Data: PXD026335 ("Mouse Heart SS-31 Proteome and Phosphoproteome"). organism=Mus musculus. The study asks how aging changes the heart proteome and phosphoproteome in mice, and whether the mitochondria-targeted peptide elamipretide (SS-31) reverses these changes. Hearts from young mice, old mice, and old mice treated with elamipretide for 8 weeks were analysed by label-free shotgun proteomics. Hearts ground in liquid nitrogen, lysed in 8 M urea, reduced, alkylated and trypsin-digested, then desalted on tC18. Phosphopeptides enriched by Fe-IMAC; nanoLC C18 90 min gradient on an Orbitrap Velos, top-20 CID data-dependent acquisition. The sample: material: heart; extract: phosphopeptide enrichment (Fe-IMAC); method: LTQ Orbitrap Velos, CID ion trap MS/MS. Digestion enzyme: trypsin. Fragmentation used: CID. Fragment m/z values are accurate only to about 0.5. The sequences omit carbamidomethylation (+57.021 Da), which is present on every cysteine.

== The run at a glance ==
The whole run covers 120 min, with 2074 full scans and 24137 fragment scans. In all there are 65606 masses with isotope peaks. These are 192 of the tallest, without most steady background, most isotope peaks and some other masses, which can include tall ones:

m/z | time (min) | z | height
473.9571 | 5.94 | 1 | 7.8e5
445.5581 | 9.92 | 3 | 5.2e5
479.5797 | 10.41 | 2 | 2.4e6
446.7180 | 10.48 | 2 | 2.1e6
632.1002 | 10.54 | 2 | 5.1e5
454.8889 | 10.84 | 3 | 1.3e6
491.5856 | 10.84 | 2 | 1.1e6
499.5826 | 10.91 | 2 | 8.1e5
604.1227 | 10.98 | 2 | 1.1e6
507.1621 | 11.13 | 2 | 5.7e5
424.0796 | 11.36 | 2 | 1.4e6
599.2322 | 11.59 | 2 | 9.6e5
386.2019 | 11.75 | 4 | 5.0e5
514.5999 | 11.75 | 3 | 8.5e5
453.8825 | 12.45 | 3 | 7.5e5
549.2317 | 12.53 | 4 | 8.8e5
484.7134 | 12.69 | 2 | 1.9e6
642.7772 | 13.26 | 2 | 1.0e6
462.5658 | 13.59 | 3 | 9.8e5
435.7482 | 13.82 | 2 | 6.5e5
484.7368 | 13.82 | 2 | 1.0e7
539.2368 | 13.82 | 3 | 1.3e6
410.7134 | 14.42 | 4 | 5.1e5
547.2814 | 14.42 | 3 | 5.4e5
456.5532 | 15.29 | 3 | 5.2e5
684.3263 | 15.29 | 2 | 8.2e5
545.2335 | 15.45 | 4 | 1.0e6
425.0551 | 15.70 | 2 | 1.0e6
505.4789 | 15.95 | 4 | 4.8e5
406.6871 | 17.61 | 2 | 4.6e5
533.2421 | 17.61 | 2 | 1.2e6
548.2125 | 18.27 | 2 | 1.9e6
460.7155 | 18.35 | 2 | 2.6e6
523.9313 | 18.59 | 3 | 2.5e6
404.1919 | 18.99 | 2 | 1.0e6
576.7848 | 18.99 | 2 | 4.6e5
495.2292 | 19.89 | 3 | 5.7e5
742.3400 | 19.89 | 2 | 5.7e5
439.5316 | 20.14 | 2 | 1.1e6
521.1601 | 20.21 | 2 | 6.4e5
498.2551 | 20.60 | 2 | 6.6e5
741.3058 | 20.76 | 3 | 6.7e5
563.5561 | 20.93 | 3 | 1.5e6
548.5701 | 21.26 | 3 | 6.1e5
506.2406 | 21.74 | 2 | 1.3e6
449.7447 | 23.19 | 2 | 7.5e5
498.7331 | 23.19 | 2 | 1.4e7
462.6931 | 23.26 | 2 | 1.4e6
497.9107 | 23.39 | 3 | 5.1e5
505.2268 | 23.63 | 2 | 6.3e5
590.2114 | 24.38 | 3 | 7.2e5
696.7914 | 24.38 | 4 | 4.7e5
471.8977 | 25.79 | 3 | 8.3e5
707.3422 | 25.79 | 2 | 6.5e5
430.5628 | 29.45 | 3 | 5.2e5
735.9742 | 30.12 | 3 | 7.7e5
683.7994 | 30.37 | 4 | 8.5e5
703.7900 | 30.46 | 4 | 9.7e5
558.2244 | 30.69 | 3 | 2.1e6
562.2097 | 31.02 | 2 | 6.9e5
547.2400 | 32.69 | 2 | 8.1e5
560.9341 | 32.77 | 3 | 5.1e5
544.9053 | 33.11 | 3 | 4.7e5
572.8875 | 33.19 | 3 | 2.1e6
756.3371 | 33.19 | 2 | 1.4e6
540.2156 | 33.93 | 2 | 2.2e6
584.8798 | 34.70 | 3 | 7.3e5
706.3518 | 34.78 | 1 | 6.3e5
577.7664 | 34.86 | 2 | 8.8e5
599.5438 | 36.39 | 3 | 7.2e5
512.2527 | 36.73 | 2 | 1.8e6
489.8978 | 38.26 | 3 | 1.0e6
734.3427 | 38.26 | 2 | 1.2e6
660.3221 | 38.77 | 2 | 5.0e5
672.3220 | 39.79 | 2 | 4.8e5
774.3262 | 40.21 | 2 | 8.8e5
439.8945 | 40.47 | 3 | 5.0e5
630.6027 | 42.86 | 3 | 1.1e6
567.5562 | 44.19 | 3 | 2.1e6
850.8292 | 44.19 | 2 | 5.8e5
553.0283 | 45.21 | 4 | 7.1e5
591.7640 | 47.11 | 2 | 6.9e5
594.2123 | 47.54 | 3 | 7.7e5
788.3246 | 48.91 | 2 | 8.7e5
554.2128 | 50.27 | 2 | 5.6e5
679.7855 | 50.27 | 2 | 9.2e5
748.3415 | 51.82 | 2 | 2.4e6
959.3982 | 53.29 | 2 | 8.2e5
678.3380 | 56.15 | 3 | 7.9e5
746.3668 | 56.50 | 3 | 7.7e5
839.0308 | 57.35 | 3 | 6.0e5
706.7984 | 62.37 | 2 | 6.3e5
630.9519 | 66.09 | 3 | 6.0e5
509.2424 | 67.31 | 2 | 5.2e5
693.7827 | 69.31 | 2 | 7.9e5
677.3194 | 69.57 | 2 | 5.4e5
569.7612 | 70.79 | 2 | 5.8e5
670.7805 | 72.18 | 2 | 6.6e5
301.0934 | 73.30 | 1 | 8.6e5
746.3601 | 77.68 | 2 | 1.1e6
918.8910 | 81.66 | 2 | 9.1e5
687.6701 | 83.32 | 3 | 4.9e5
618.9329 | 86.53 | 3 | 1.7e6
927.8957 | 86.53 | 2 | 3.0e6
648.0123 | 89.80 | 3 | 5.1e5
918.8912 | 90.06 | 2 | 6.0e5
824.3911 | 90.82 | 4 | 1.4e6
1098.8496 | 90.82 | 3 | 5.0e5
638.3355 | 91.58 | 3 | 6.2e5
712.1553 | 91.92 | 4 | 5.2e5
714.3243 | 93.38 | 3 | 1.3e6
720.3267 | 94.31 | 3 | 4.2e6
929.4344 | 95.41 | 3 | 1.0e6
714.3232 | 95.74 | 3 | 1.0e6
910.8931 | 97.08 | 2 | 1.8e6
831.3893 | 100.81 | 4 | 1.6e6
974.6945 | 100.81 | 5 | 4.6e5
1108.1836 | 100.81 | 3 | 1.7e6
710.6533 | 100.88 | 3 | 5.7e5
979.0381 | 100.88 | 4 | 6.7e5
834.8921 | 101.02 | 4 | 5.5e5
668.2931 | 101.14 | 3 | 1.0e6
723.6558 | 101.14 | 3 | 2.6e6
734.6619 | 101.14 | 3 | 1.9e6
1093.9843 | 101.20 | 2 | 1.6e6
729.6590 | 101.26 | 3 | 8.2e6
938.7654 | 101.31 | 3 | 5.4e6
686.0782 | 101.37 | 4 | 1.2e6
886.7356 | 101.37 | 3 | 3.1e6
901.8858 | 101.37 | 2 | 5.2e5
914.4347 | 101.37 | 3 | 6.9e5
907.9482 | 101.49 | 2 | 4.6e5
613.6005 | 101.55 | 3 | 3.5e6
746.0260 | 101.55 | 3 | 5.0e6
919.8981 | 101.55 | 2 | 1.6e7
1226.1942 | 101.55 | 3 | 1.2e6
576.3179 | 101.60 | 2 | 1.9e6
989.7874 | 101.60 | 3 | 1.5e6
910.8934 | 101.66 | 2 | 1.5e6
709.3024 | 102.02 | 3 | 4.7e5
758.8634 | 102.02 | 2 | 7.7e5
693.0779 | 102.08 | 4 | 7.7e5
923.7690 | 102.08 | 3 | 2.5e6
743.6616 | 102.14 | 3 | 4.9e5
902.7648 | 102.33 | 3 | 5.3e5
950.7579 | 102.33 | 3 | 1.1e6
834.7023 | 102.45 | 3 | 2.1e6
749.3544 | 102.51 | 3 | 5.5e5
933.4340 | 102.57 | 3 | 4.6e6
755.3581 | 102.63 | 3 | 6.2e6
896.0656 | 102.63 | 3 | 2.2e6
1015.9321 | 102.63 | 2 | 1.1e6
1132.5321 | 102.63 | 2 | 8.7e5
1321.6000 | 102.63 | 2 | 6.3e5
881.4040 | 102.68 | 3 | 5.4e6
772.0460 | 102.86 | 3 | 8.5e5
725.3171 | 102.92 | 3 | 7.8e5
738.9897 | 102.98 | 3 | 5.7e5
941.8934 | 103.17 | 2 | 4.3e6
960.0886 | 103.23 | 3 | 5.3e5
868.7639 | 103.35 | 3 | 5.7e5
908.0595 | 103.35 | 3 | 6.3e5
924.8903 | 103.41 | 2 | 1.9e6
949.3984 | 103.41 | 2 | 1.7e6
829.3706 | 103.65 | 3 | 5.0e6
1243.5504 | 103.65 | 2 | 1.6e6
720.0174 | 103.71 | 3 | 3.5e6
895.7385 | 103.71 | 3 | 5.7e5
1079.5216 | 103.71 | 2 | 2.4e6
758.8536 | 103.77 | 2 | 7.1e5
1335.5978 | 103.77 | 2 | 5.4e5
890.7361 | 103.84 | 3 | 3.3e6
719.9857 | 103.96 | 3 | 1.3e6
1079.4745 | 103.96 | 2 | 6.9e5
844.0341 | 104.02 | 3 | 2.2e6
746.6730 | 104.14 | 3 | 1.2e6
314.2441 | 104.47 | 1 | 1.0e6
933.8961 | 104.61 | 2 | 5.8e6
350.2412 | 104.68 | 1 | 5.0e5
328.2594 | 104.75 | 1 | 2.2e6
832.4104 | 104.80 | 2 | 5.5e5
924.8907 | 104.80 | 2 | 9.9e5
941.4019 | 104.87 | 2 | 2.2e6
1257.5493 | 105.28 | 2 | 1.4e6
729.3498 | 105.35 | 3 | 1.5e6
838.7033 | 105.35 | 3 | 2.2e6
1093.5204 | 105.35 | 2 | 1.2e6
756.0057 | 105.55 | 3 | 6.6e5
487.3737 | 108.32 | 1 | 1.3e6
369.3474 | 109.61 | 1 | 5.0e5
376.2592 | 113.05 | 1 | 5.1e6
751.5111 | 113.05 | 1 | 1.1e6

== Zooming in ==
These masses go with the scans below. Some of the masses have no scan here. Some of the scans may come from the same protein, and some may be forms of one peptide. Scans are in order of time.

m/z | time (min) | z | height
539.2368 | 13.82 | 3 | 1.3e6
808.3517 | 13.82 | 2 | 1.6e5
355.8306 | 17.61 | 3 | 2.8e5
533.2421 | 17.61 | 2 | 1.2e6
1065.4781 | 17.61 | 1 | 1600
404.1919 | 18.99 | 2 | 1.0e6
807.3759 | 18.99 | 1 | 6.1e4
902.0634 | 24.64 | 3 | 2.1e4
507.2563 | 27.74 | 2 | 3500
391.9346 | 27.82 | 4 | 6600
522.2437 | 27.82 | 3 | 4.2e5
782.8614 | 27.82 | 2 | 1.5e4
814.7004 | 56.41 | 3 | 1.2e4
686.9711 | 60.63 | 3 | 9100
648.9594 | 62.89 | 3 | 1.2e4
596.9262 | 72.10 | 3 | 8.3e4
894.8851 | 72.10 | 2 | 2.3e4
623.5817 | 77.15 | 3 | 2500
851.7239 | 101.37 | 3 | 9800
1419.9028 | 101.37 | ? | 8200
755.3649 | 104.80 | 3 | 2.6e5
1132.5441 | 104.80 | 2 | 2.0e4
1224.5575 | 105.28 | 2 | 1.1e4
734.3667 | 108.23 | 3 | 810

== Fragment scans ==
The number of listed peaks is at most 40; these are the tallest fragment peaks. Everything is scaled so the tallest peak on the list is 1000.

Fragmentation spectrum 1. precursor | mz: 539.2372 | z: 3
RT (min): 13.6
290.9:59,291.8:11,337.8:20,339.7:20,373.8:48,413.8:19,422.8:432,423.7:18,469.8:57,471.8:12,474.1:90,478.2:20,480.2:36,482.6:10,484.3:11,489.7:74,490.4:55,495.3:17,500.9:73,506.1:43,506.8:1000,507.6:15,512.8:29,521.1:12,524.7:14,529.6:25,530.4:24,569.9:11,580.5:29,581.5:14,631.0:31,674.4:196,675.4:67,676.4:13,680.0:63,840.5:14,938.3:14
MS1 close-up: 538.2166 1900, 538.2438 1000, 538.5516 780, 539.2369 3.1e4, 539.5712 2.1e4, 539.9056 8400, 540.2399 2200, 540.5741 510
Best candidate: TRPRS(+79.97)PS(+79.97)PVSSER
Estimated confidence: likely
Explained peaks: 506.8 (p-H3PO4+++), 422.8 (b7-H3PO4++), 674.4 (y6), 675.4 (y6 M+1), 680.0 (y11++), 290.9 (b5-H3PO4++), 469.8 (y8++), 631.0 (y11-H3PO4++), 580.5 (b5-H3PO4), 478.2 (y4), 337.8 (y6++), 840.5 (y8-H3PO4), 581.5 (b5-H3PO4 M+1)

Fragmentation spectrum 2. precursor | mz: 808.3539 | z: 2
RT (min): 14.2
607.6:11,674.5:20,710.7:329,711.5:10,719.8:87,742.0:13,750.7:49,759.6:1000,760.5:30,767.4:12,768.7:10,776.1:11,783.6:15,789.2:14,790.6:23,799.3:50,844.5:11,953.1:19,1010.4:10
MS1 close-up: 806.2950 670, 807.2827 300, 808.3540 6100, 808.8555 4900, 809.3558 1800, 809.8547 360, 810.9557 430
Best candidate: TRPRS(+79.97)PS(+79.97)PVSSER
Estimated confidence: possible
Explained peaks: 759.6 (p-H3PO4++), 799.3 (p-H2O++), 844.5 (b7-H3PO4)

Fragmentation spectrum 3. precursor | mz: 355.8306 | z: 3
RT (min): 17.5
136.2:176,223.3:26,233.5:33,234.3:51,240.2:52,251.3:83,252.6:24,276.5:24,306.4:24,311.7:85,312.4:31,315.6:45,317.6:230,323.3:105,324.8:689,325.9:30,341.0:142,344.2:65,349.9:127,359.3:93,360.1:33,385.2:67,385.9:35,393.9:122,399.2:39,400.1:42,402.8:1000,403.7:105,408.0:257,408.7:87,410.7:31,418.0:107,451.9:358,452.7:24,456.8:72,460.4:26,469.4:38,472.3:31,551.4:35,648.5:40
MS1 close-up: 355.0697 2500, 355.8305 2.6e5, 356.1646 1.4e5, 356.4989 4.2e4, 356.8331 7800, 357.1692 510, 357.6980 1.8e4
Best candidate: YSS(+79.97)PPAHVK
Estimated confidence: confident
Explained peaks: 402.8 (y8-H3PO4++), 324.8 (y6++), 451.9 (y8++), 136.2 (imm Y), 349.9 (p-H2O+++), 418.0 (b3), 323.3 (p-H3PO4+++), 359.3 (y7-H3PO4++), 251.3 (b2), 648.5 (y6), 551.4 (y5), 460.4 (b8++), 276.5 (y5++)

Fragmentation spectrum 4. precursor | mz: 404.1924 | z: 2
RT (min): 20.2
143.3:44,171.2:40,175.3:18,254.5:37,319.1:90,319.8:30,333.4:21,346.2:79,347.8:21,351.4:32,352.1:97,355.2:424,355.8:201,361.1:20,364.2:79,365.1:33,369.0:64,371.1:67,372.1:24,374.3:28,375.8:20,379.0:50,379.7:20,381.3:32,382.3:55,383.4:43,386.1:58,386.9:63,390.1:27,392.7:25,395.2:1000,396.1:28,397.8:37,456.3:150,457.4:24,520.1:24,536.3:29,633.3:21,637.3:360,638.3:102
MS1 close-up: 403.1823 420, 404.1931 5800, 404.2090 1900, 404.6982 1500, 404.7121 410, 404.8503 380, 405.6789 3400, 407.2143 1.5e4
Best candidate: AVT(+79.97)SPPR
Estimated confidence: probable
Explained peaks: 395.2 (p-H2O++), 355.2 (p-H3PO4++), 637.3 (y5), 456.3 (y4), 352.1 (b3), 319.1 (y5++), 143.3 (a2), 171.2 (b2), 536.3 (b5), 457.4 (y4 M+1), 633.3 (b6), 175.3 (y1)

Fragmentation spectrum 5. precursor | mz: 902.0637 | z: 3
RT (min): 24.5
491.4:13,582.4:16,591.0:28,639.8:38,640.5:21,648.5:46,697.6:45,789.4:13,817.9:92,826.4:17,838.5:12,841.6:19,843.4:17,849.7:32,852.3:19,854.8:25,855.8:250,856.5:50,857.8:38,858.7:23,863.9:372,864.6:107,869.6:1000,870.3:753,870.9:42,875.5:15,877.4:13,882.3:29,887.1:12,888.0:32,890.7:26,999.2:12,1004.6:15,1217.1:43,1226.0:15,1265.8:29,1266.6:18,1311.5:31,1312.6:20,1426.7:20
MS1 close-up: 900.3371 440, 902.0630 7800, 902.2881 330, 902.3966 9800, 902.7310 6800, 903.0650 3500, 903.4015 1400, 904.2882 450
Best candidate: SHPRPAEEYEDDAERRS(+79.97)PTPER
Estimated confidence: possible
Could also be: SHPRPAEEYEDDAERRSPT(+79.97)PER, unlikely
Explained peaks (top candidate): 869.6 (p-H3PO4+++), 648.5 (y11-H3PO4++), 697.6 (y11++), 639.8 (y10++), 1311.5 (b11), 1265.8 (b21++), 591.0 (y10-H3PO4++), 1312.6 (b11 M+1), 1426.7 (b12)

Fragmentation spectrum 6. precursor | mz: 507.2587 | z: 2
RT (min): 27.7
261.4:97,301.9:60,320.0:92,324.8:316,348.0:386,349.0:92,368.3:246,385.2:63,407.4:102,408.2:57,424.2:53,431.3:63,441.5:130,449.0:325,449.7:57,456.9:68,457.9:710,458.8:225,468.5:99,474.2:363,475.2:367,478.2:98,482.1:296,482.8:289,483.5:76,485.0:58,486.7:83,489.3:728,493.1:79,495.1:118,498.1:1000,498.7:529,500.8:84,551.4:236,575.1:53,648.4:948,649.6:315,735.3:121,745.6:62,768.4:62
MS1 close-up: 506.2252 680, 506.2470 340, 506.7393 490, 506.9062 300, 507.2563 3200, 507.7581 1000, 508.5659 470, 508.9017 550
Against scan 3, this peptide measures about 51.97 Da lighter. Recurring here: that scan's y5, y6 and y6++.
Best candidate: (+27.99)-YSSPPAHVK
Estimated confidence: probable
Explained peaks: 498.1 (p-H2O++), 648.4 (y6), 348.0 (b3-H2O), 324.8 (y6++), 649.6 (y6 M+1), 368.3 (y7++), 551.4 (y5), 735.3 (y7), 768.4 (b7)

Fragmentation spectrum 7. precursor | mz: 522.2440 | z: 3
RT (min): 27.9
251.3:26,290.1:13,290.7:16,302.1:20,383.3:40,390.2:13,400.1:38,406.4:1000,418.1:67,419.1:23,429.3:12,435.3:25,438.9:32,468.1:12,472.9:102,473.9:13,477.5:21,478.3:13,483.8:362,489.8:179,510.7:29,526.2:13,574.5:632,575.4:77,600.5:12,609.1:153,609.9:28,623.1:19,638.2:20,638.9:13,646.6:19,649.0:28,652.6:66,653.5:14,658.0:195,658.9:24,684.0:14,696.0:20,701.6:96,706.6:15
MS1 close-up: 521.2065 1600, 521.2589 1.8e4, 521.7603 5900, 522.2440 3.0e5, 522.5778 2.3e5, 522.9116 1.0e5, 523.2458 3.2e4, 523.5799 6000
Relative to scan 3, this peptide measures about 499.24 Da heavier. Recurring here: that scan's b3. Moved by the same mass, divided by the ion's charge: scan 3's y6++ to 574.5 (y10++ here), y8++ to 701.6 (y12++ here).
Best candidate: YSS(+79.97)PPAHVKVEDR
Estimated confidence: confident
Explained peaks: 406.4 (y11-H3PO4+++), 574.5 (y10++), 658.0 (y11++), 489.8 (p-H3PO4+++), 609.1 (y11-H3PO4++), 701.6 (y12++), 418.1 (b3), 652.6 (y12-H3PO4++), 400.1 (b3-H2O), 477.5 (y8++), 696.0 (b12++)

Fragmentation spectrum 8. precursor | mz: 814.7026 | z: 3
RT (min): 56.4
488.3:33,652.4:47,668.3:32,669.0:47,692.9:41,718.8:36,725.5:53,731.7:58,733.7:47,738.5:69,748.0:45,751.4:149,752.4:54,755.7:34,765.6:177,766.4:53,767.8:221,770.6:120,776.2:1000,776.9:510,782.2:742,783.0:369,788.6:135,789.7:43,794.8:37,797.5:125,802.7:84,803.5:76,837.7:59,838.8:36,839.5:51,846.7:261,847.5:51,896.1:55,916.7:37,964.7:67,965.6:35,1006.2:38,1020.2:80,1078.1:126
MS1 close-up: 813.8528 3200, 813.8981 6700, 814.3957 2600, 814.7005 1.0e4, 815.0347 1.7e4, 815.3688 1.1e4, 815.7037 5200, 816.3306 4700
Best candidate: YSTYHVPTKEETS(+79.97)TSYAELR
Estimated confidence: likely
Could also be: YSTYHVPTKEETST(+79.97)SYAELR, unlikely; YSTYHVPTKEET(+79.97)STSYAELR, unlikely
Explained peaks (top candidate): 782.2 (p-H3PO4+++), 846.7 (y14++), 751.4 (b6), 1078.1 (b18++), 797.5 (y14-H3PO4++), 802.7 (b13++), 738.5 (y6), 896.1 (y15++), 752.4 (b6 M+1), 839.5 (y7), 488.3 (y4)

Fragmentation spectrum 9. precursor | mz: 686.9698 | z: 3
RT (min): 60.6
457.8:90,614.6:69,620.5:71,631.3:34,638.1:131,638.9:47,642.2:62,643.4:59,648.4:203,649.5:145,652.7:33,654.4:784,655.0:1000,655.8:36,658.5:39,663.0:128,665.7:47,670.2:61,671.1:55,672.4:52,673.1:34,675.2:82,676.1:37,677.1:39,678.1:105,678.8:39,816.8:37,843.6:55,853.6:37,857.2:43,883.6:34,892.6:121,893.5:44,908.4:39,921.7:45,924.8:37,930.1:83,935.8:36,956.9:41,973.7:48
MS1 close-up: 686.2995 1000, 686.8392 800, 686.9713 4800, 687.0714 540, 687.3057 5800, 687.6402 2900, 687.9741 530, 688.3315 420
Best candidate: LSEYKS(+79.97)ELDYMSKEEK
Estimated confidence: possible
Could also be: LSEYKSELDYMS(+79.97)KEEK, unlikely; LS(+79.97)EYKSELDYMSKEEK, unlikely; LSEY(+79.97)KSELDYMSKEEK, unlikely
Explained peaks (top candidate): 654.4 (p-H3PO4+++), 892.6 (b14++), 457.8 (y7++), 930.1 (y14++), 843.6 (b14-H3PO4++), 956.9 (b15++)

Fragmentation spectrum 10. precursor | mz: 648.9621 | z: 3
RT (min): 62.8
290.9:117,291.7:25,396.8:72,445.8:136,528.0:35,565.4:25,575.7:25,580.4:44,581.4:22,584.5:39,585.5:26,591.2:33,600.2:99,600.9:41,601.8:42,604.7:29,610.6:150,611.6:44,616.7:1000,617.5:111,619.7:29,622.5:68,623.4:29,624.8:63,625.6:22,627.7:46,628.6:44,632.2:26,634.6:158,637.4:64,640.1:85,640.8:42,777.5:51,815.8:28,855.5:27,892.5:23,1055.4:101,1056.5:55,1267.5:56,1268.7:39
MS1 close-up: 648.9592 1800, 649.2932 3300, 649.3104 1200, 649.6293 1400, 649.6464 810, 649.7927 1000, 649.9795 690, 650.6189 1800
Best candidate: RRTPS(+79.97)PDYDLYYYR
Estimated confidence: likely
Could also be: RRT(+79.97)PSPDYDLYYYR, unlikely
Explained peaks (top candidate): 616.7 (p-H3PO4+++), 634.6 (y9++), 445.8 (b7++), 290.9 (b5-H3PO4++), 1055.4 (y7), 396.8 (b7-H3PO4++), 1267.5 (y9), 1056.5 (y7 M+1), 777.5 (y5), 580.4 (b5-H3PO4), 1268.7 (y9 M+1), 575.7 (b9-H2O++), 892.5 (y6), 581.4 (b5-H3PO4 M+1)

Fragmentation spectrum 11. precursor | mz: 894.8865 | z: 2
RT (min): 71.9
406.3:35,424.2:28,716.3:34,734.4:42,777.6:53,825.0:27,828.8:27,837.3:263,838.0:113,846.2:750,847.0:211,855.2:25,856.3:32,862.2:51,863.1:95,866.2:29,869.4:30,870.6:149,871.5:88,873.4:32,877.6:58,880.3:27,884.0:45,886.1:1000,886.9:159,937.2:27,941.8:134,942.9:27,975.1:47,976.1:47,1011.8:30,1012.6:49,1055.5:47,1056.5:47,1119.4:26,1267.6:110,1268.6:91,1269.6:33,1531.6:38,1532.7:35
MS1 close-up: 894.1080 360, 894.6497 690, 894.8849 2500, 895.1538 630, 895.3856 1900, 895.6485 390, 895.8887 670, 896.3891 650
Best candidate: RTPS(+79.97)PDYDLYYYR
Estimated confidence: likely
Could also be: RT(+79.97)PSPDYDLYYYR, unlikely
Explained peaks (top candidate): 886.1 (p-H2O++), 846.2 (p-H3PO4++), 1267.6 (y9), 1268.6 (y9 M+1), 777.6 (y5), 1012.6 (b8), 1055.5 (y7), 734.4 (b6), 1531.6 (y11), 1532.7 (y11 M+1), 716.3 (b6-H2O), 869.4 (a7), 424.2 (b4-H3PO4)

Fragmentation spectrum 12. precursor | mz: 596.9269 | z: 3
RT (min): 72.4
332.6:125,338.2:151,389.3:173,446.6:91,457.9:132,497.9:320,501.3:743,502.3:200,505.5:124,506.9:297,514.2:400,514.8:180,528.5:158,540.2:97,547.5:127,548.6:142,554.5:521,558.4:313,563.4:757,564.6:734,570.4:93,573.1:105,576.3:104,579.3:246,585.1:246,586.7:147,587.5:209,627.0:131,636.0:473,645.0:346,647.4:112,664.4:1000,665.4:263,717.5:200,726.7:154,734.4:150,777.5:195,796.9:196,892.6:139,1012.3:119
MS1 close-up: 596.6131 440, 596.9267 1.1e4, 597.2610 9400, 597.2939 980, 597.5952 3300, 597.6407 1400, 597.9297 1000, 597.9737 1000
Best candidate: RTPS(+79.97)PDYDLYYYR
Estimated confidence: likely
Could also be: RT(+79.97)PSPDYDLYYYR, unlikely
Explained peaks (top candidate): 664.4 (y4), 563.4 (b9++), 501.3 (y3), 554.5 (b9-H2O++), 636.0 (b10-H2O++), 514.2 (b9-H3PO4++), 645.0 (b10++), 497.9 (b8-H2O++), 506.9 (b8++), 665.4 (y4 M+1), 502.3 (y3 M+1), 717.5 (b11-H2O++ or y11-H3PO4++), 777.5 (y5), 389.3 (y5++), 528.5 (y7++), 726.7 (b11++), 338.2 (y2), 734.4 (b6), 892.6 (y6), 457.9 (b8-H3PO4++), 1012.3 (b8), 647.4 (y4-NH3)

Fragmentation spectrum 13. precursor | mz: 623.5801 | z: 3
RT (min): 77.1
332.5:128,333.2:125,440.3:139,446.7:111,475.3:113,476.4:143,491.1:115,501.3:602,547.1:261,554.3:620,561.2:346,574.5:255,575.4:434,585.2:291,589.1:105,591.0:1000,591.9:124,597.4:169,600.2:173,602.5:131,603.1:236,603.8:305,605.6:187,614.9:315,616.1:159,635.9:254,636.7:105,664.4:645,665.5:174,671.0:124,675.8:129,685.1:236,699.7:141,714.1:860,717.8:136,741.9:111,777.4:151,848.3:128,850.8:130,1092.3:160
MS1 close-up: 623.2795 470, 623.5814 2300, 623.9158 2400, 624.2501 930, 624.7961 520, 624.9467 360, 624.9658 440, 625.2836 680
Best candidate: RT(+79.97)PS(+79.97)PDYDLYYYR
Estimated confidence: likely
Could also be: RTPS(+79.97)PDY(+79.97)DLYYYR, unlikely; RT(+79.97)PSPDY(+79.97)DLYYYR, unlikely
Explained peaks (top candidate): 591.0 (p-H3PO4+++), 664.4 (y4), 554.3 (b9-H3PO4++), 501.3 (y3), 585.2 (b4-NH3), 547.1 (b8++), 635.9 (b10-H3PO4++), 685.1 (b10++), 665.5 (y4 M+1), 1092.3 (b8), 777.4 (y5), 440.3 (b7-H3PO4++), 675.8 (b10-H2O++), 446.7 (y6++)

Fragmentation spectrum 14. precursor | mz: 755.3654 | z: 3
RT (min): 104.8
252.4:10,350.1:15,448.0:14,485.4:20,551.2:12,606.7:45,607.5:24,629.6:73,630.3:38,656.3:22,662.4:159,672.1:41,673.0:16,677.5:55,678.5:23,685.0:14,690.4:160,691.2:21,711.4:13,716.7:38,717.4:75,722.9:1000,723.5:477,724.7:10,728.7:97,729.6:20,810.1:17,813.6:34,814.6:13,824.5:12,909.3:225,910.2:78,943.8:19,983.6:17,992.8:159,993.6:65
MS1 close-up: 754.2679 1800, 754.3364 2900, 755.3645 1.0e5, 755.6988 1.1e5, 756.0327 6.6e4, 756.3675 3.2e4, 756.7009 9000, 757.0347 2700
Best candidate: S(+79.97)LS(+79.97)PTYIELMRPVSELIR
Estimated confidence: confident
Explained peaks: 722.9 (p-H3PO4+++), 909.3 (y15++), 662.4 (y16+++), 992.8 (y16++), 728.7 (y12++), 717.4 (b11-H2O++), 629.6 (y16-H3PO4+++), 677.5 (b11-H3PO4++), 606.7 (y15+++), 672.1 (y11++), 813.6 (y7), 350.1 (b3-H3PO4), 814.6 (y7 M+1)

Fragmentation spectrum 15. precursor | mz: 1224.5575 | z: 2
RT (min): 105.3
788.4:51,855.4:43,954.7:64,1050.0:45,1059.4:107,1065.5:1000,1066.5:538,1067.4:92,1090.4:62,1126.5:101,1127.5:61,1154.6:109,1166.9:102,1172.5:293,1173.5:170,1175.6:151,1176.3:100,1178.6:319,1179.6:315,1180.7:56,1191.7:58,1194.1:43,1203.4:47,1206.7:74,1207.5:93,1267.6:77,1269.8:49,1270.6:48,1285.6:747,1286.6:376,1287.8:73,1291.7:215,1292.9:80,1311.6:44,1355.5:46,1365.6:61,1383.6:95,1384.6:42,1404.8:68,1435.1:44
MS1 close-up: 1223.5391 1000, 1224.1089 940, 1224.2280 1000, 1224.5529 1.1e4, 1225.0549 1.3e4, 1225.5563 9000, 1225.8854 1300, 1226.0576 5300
Best candidate: S(+79.97)LGDMSDEELLLPIDDYLAMK
Estimated confidence: likely
Could also be: SLGDMS(+79.97)DEELLLPIDDYLAMK, unlikely
Explained peaks (top candidate): 1065.5 (y9), 1285.6 (b12-H3PO4), 1066.5 (y9 M+1), 1286.6 (b12-H3PO4 M+1), 1178.6 (y10), 1172.5 (b11-H3PO4), 1291.7 (y11), 1173.5 (b11-H3PO4 M+1), 1175.6 (p-H3PO4++), 1059.4 (b10-H3PO4), 1383.6 (b12), 1292.9 (y11 M+1), 1404.8 (y12), 1365.6 (b12-H2O), 855.4 (y7), 1384.6 (b12 M+1)

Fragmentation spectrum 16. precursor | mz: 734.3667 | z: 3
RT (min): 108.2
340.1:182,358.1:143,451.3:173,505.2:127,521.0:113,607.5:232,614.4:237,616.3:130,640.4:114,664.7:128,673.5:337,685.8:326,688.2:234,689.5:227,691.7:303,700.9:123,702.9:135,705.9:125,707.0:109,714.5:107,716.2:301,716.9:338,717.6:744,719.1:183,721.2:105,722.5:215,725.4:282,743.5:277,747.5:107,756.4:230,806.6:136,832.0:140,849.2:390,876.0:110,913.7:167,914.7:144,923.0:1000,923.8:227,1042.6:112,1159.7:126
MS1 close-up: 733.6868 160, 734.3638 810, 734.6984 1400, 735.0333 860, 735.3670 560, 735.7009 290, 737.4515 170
Best candidate: (+27.99)-ETVFSVQNLIEGLEYEFR
Estimated confidence: possible
Explained peaks: 923.0 (y15++), 849.2 (y14++), 673.5 (b12++), 691.7 (y11++ or b6), 725.4 (y5-H2O), 743.5 (y5), 614.4 (y4), 451.3 (y3), 913.7 (y7 or y15-H2O++), 358.1 (b3), 664.7 (b12-H2O++), 505.2 (b4), 1159.7 (b10), 1042.6 (y8), 876.0 (b15++), 721.2 (b13-H2O++)

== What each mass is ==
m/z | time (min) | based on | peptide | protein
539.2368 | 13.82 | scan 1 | TRPRS(+79.97)PS(+79.97)PVSSER (uncertain) | Ttn, if the peptide is right
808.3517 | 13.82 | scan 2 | TRPRS(+79.97)PS(+79.97)PVSSER (only a guess) | Ttn, if the peptide is right
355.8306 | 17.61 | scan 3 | YSS(+79.97)PPAHVK | Ttn
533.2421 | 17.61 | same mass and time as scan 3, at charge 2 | YSS(+79.97)PPAHVK | Ttn
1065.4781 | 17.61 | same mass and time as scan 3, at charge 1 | YSS(+79.97)PPAHVK | Ttn
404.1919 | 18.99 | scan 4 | AVT(+79.97)SPPR | Ttn
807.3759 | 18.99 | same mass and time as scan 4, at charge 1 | AVT(+79.97)SPPR | Ttn
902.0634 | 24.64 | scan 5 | SHPRPAEEYEDDAERRS(+79.97)PTPER (only a guess) | Ttn, if the peptide is right
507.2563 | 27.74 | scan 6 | (+27.99)-YSSPPAHVK | Ttn
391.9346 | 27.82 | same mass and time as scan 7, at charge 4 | YSS(+79.97)PPAHVKVEDR | Ttn
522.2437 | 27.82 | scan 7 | YSS(+79.97)PPAHVKVEDR | Ttn
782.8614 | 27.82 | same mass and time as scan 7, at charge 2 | YSS(+79.97)PPAHVKVEDR | Ttn
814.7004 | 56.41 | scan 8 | YSTYHVPTKEETS(+79.97)TSYAELR (site uncertain) | Ttn
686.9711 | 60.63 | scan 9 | LSEYKS(+79.97)ELDYMSKEEK (site uncertain) | Ttn
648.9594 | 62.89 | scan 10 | RRTPS(+79.97)PDYDLYYYR (site uncertain) | Ttn
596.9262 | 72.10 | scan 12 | RTPS(+79.97)PDYDLYYYR (site uncertain) | Ttn
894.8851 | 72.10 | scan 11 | RTPS(+79.97)PDYDLYYYR (site uncertain) | Ttn
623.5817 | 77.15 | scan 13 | RT(+79.97)PS(+79.97)PDYDLYYYR (site uncertain) | Ttn
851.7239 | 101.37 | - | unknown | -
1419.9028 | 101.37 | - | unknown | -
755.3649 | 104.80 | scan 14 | S(+79.97)LS(+79.97)PTYIELMRPVSELIR | Ttn
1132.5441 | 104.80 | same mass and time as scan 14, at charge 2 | S(+79.97)LS(+79.97)PTYIELMRPVSELIR | Ttn
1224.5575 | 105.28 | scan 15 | S(+79.97)LGDMSDEELLLPIDDYLAMK (site uncertain) | Ttn
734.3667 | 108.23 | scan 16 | (+27.99)-ETVFSVQNLIEGLEYEFR (only a guess) | Ttn, if the peptide is right

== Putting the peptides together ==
- Scans 3, 4, 6, 7, 8, 9, 10, 11, 12, 13, 14 and 15: 9 peptides of Titin (Ttn, A2ASS6). These scans cover residues 33857-33870, 33875-33895, 33931-33943, 33949-33968, 34004-34019, 34063-34080 and 34448-34454 of its 35213 residues. Scans 1, 2, 5 and 16 may belong here too.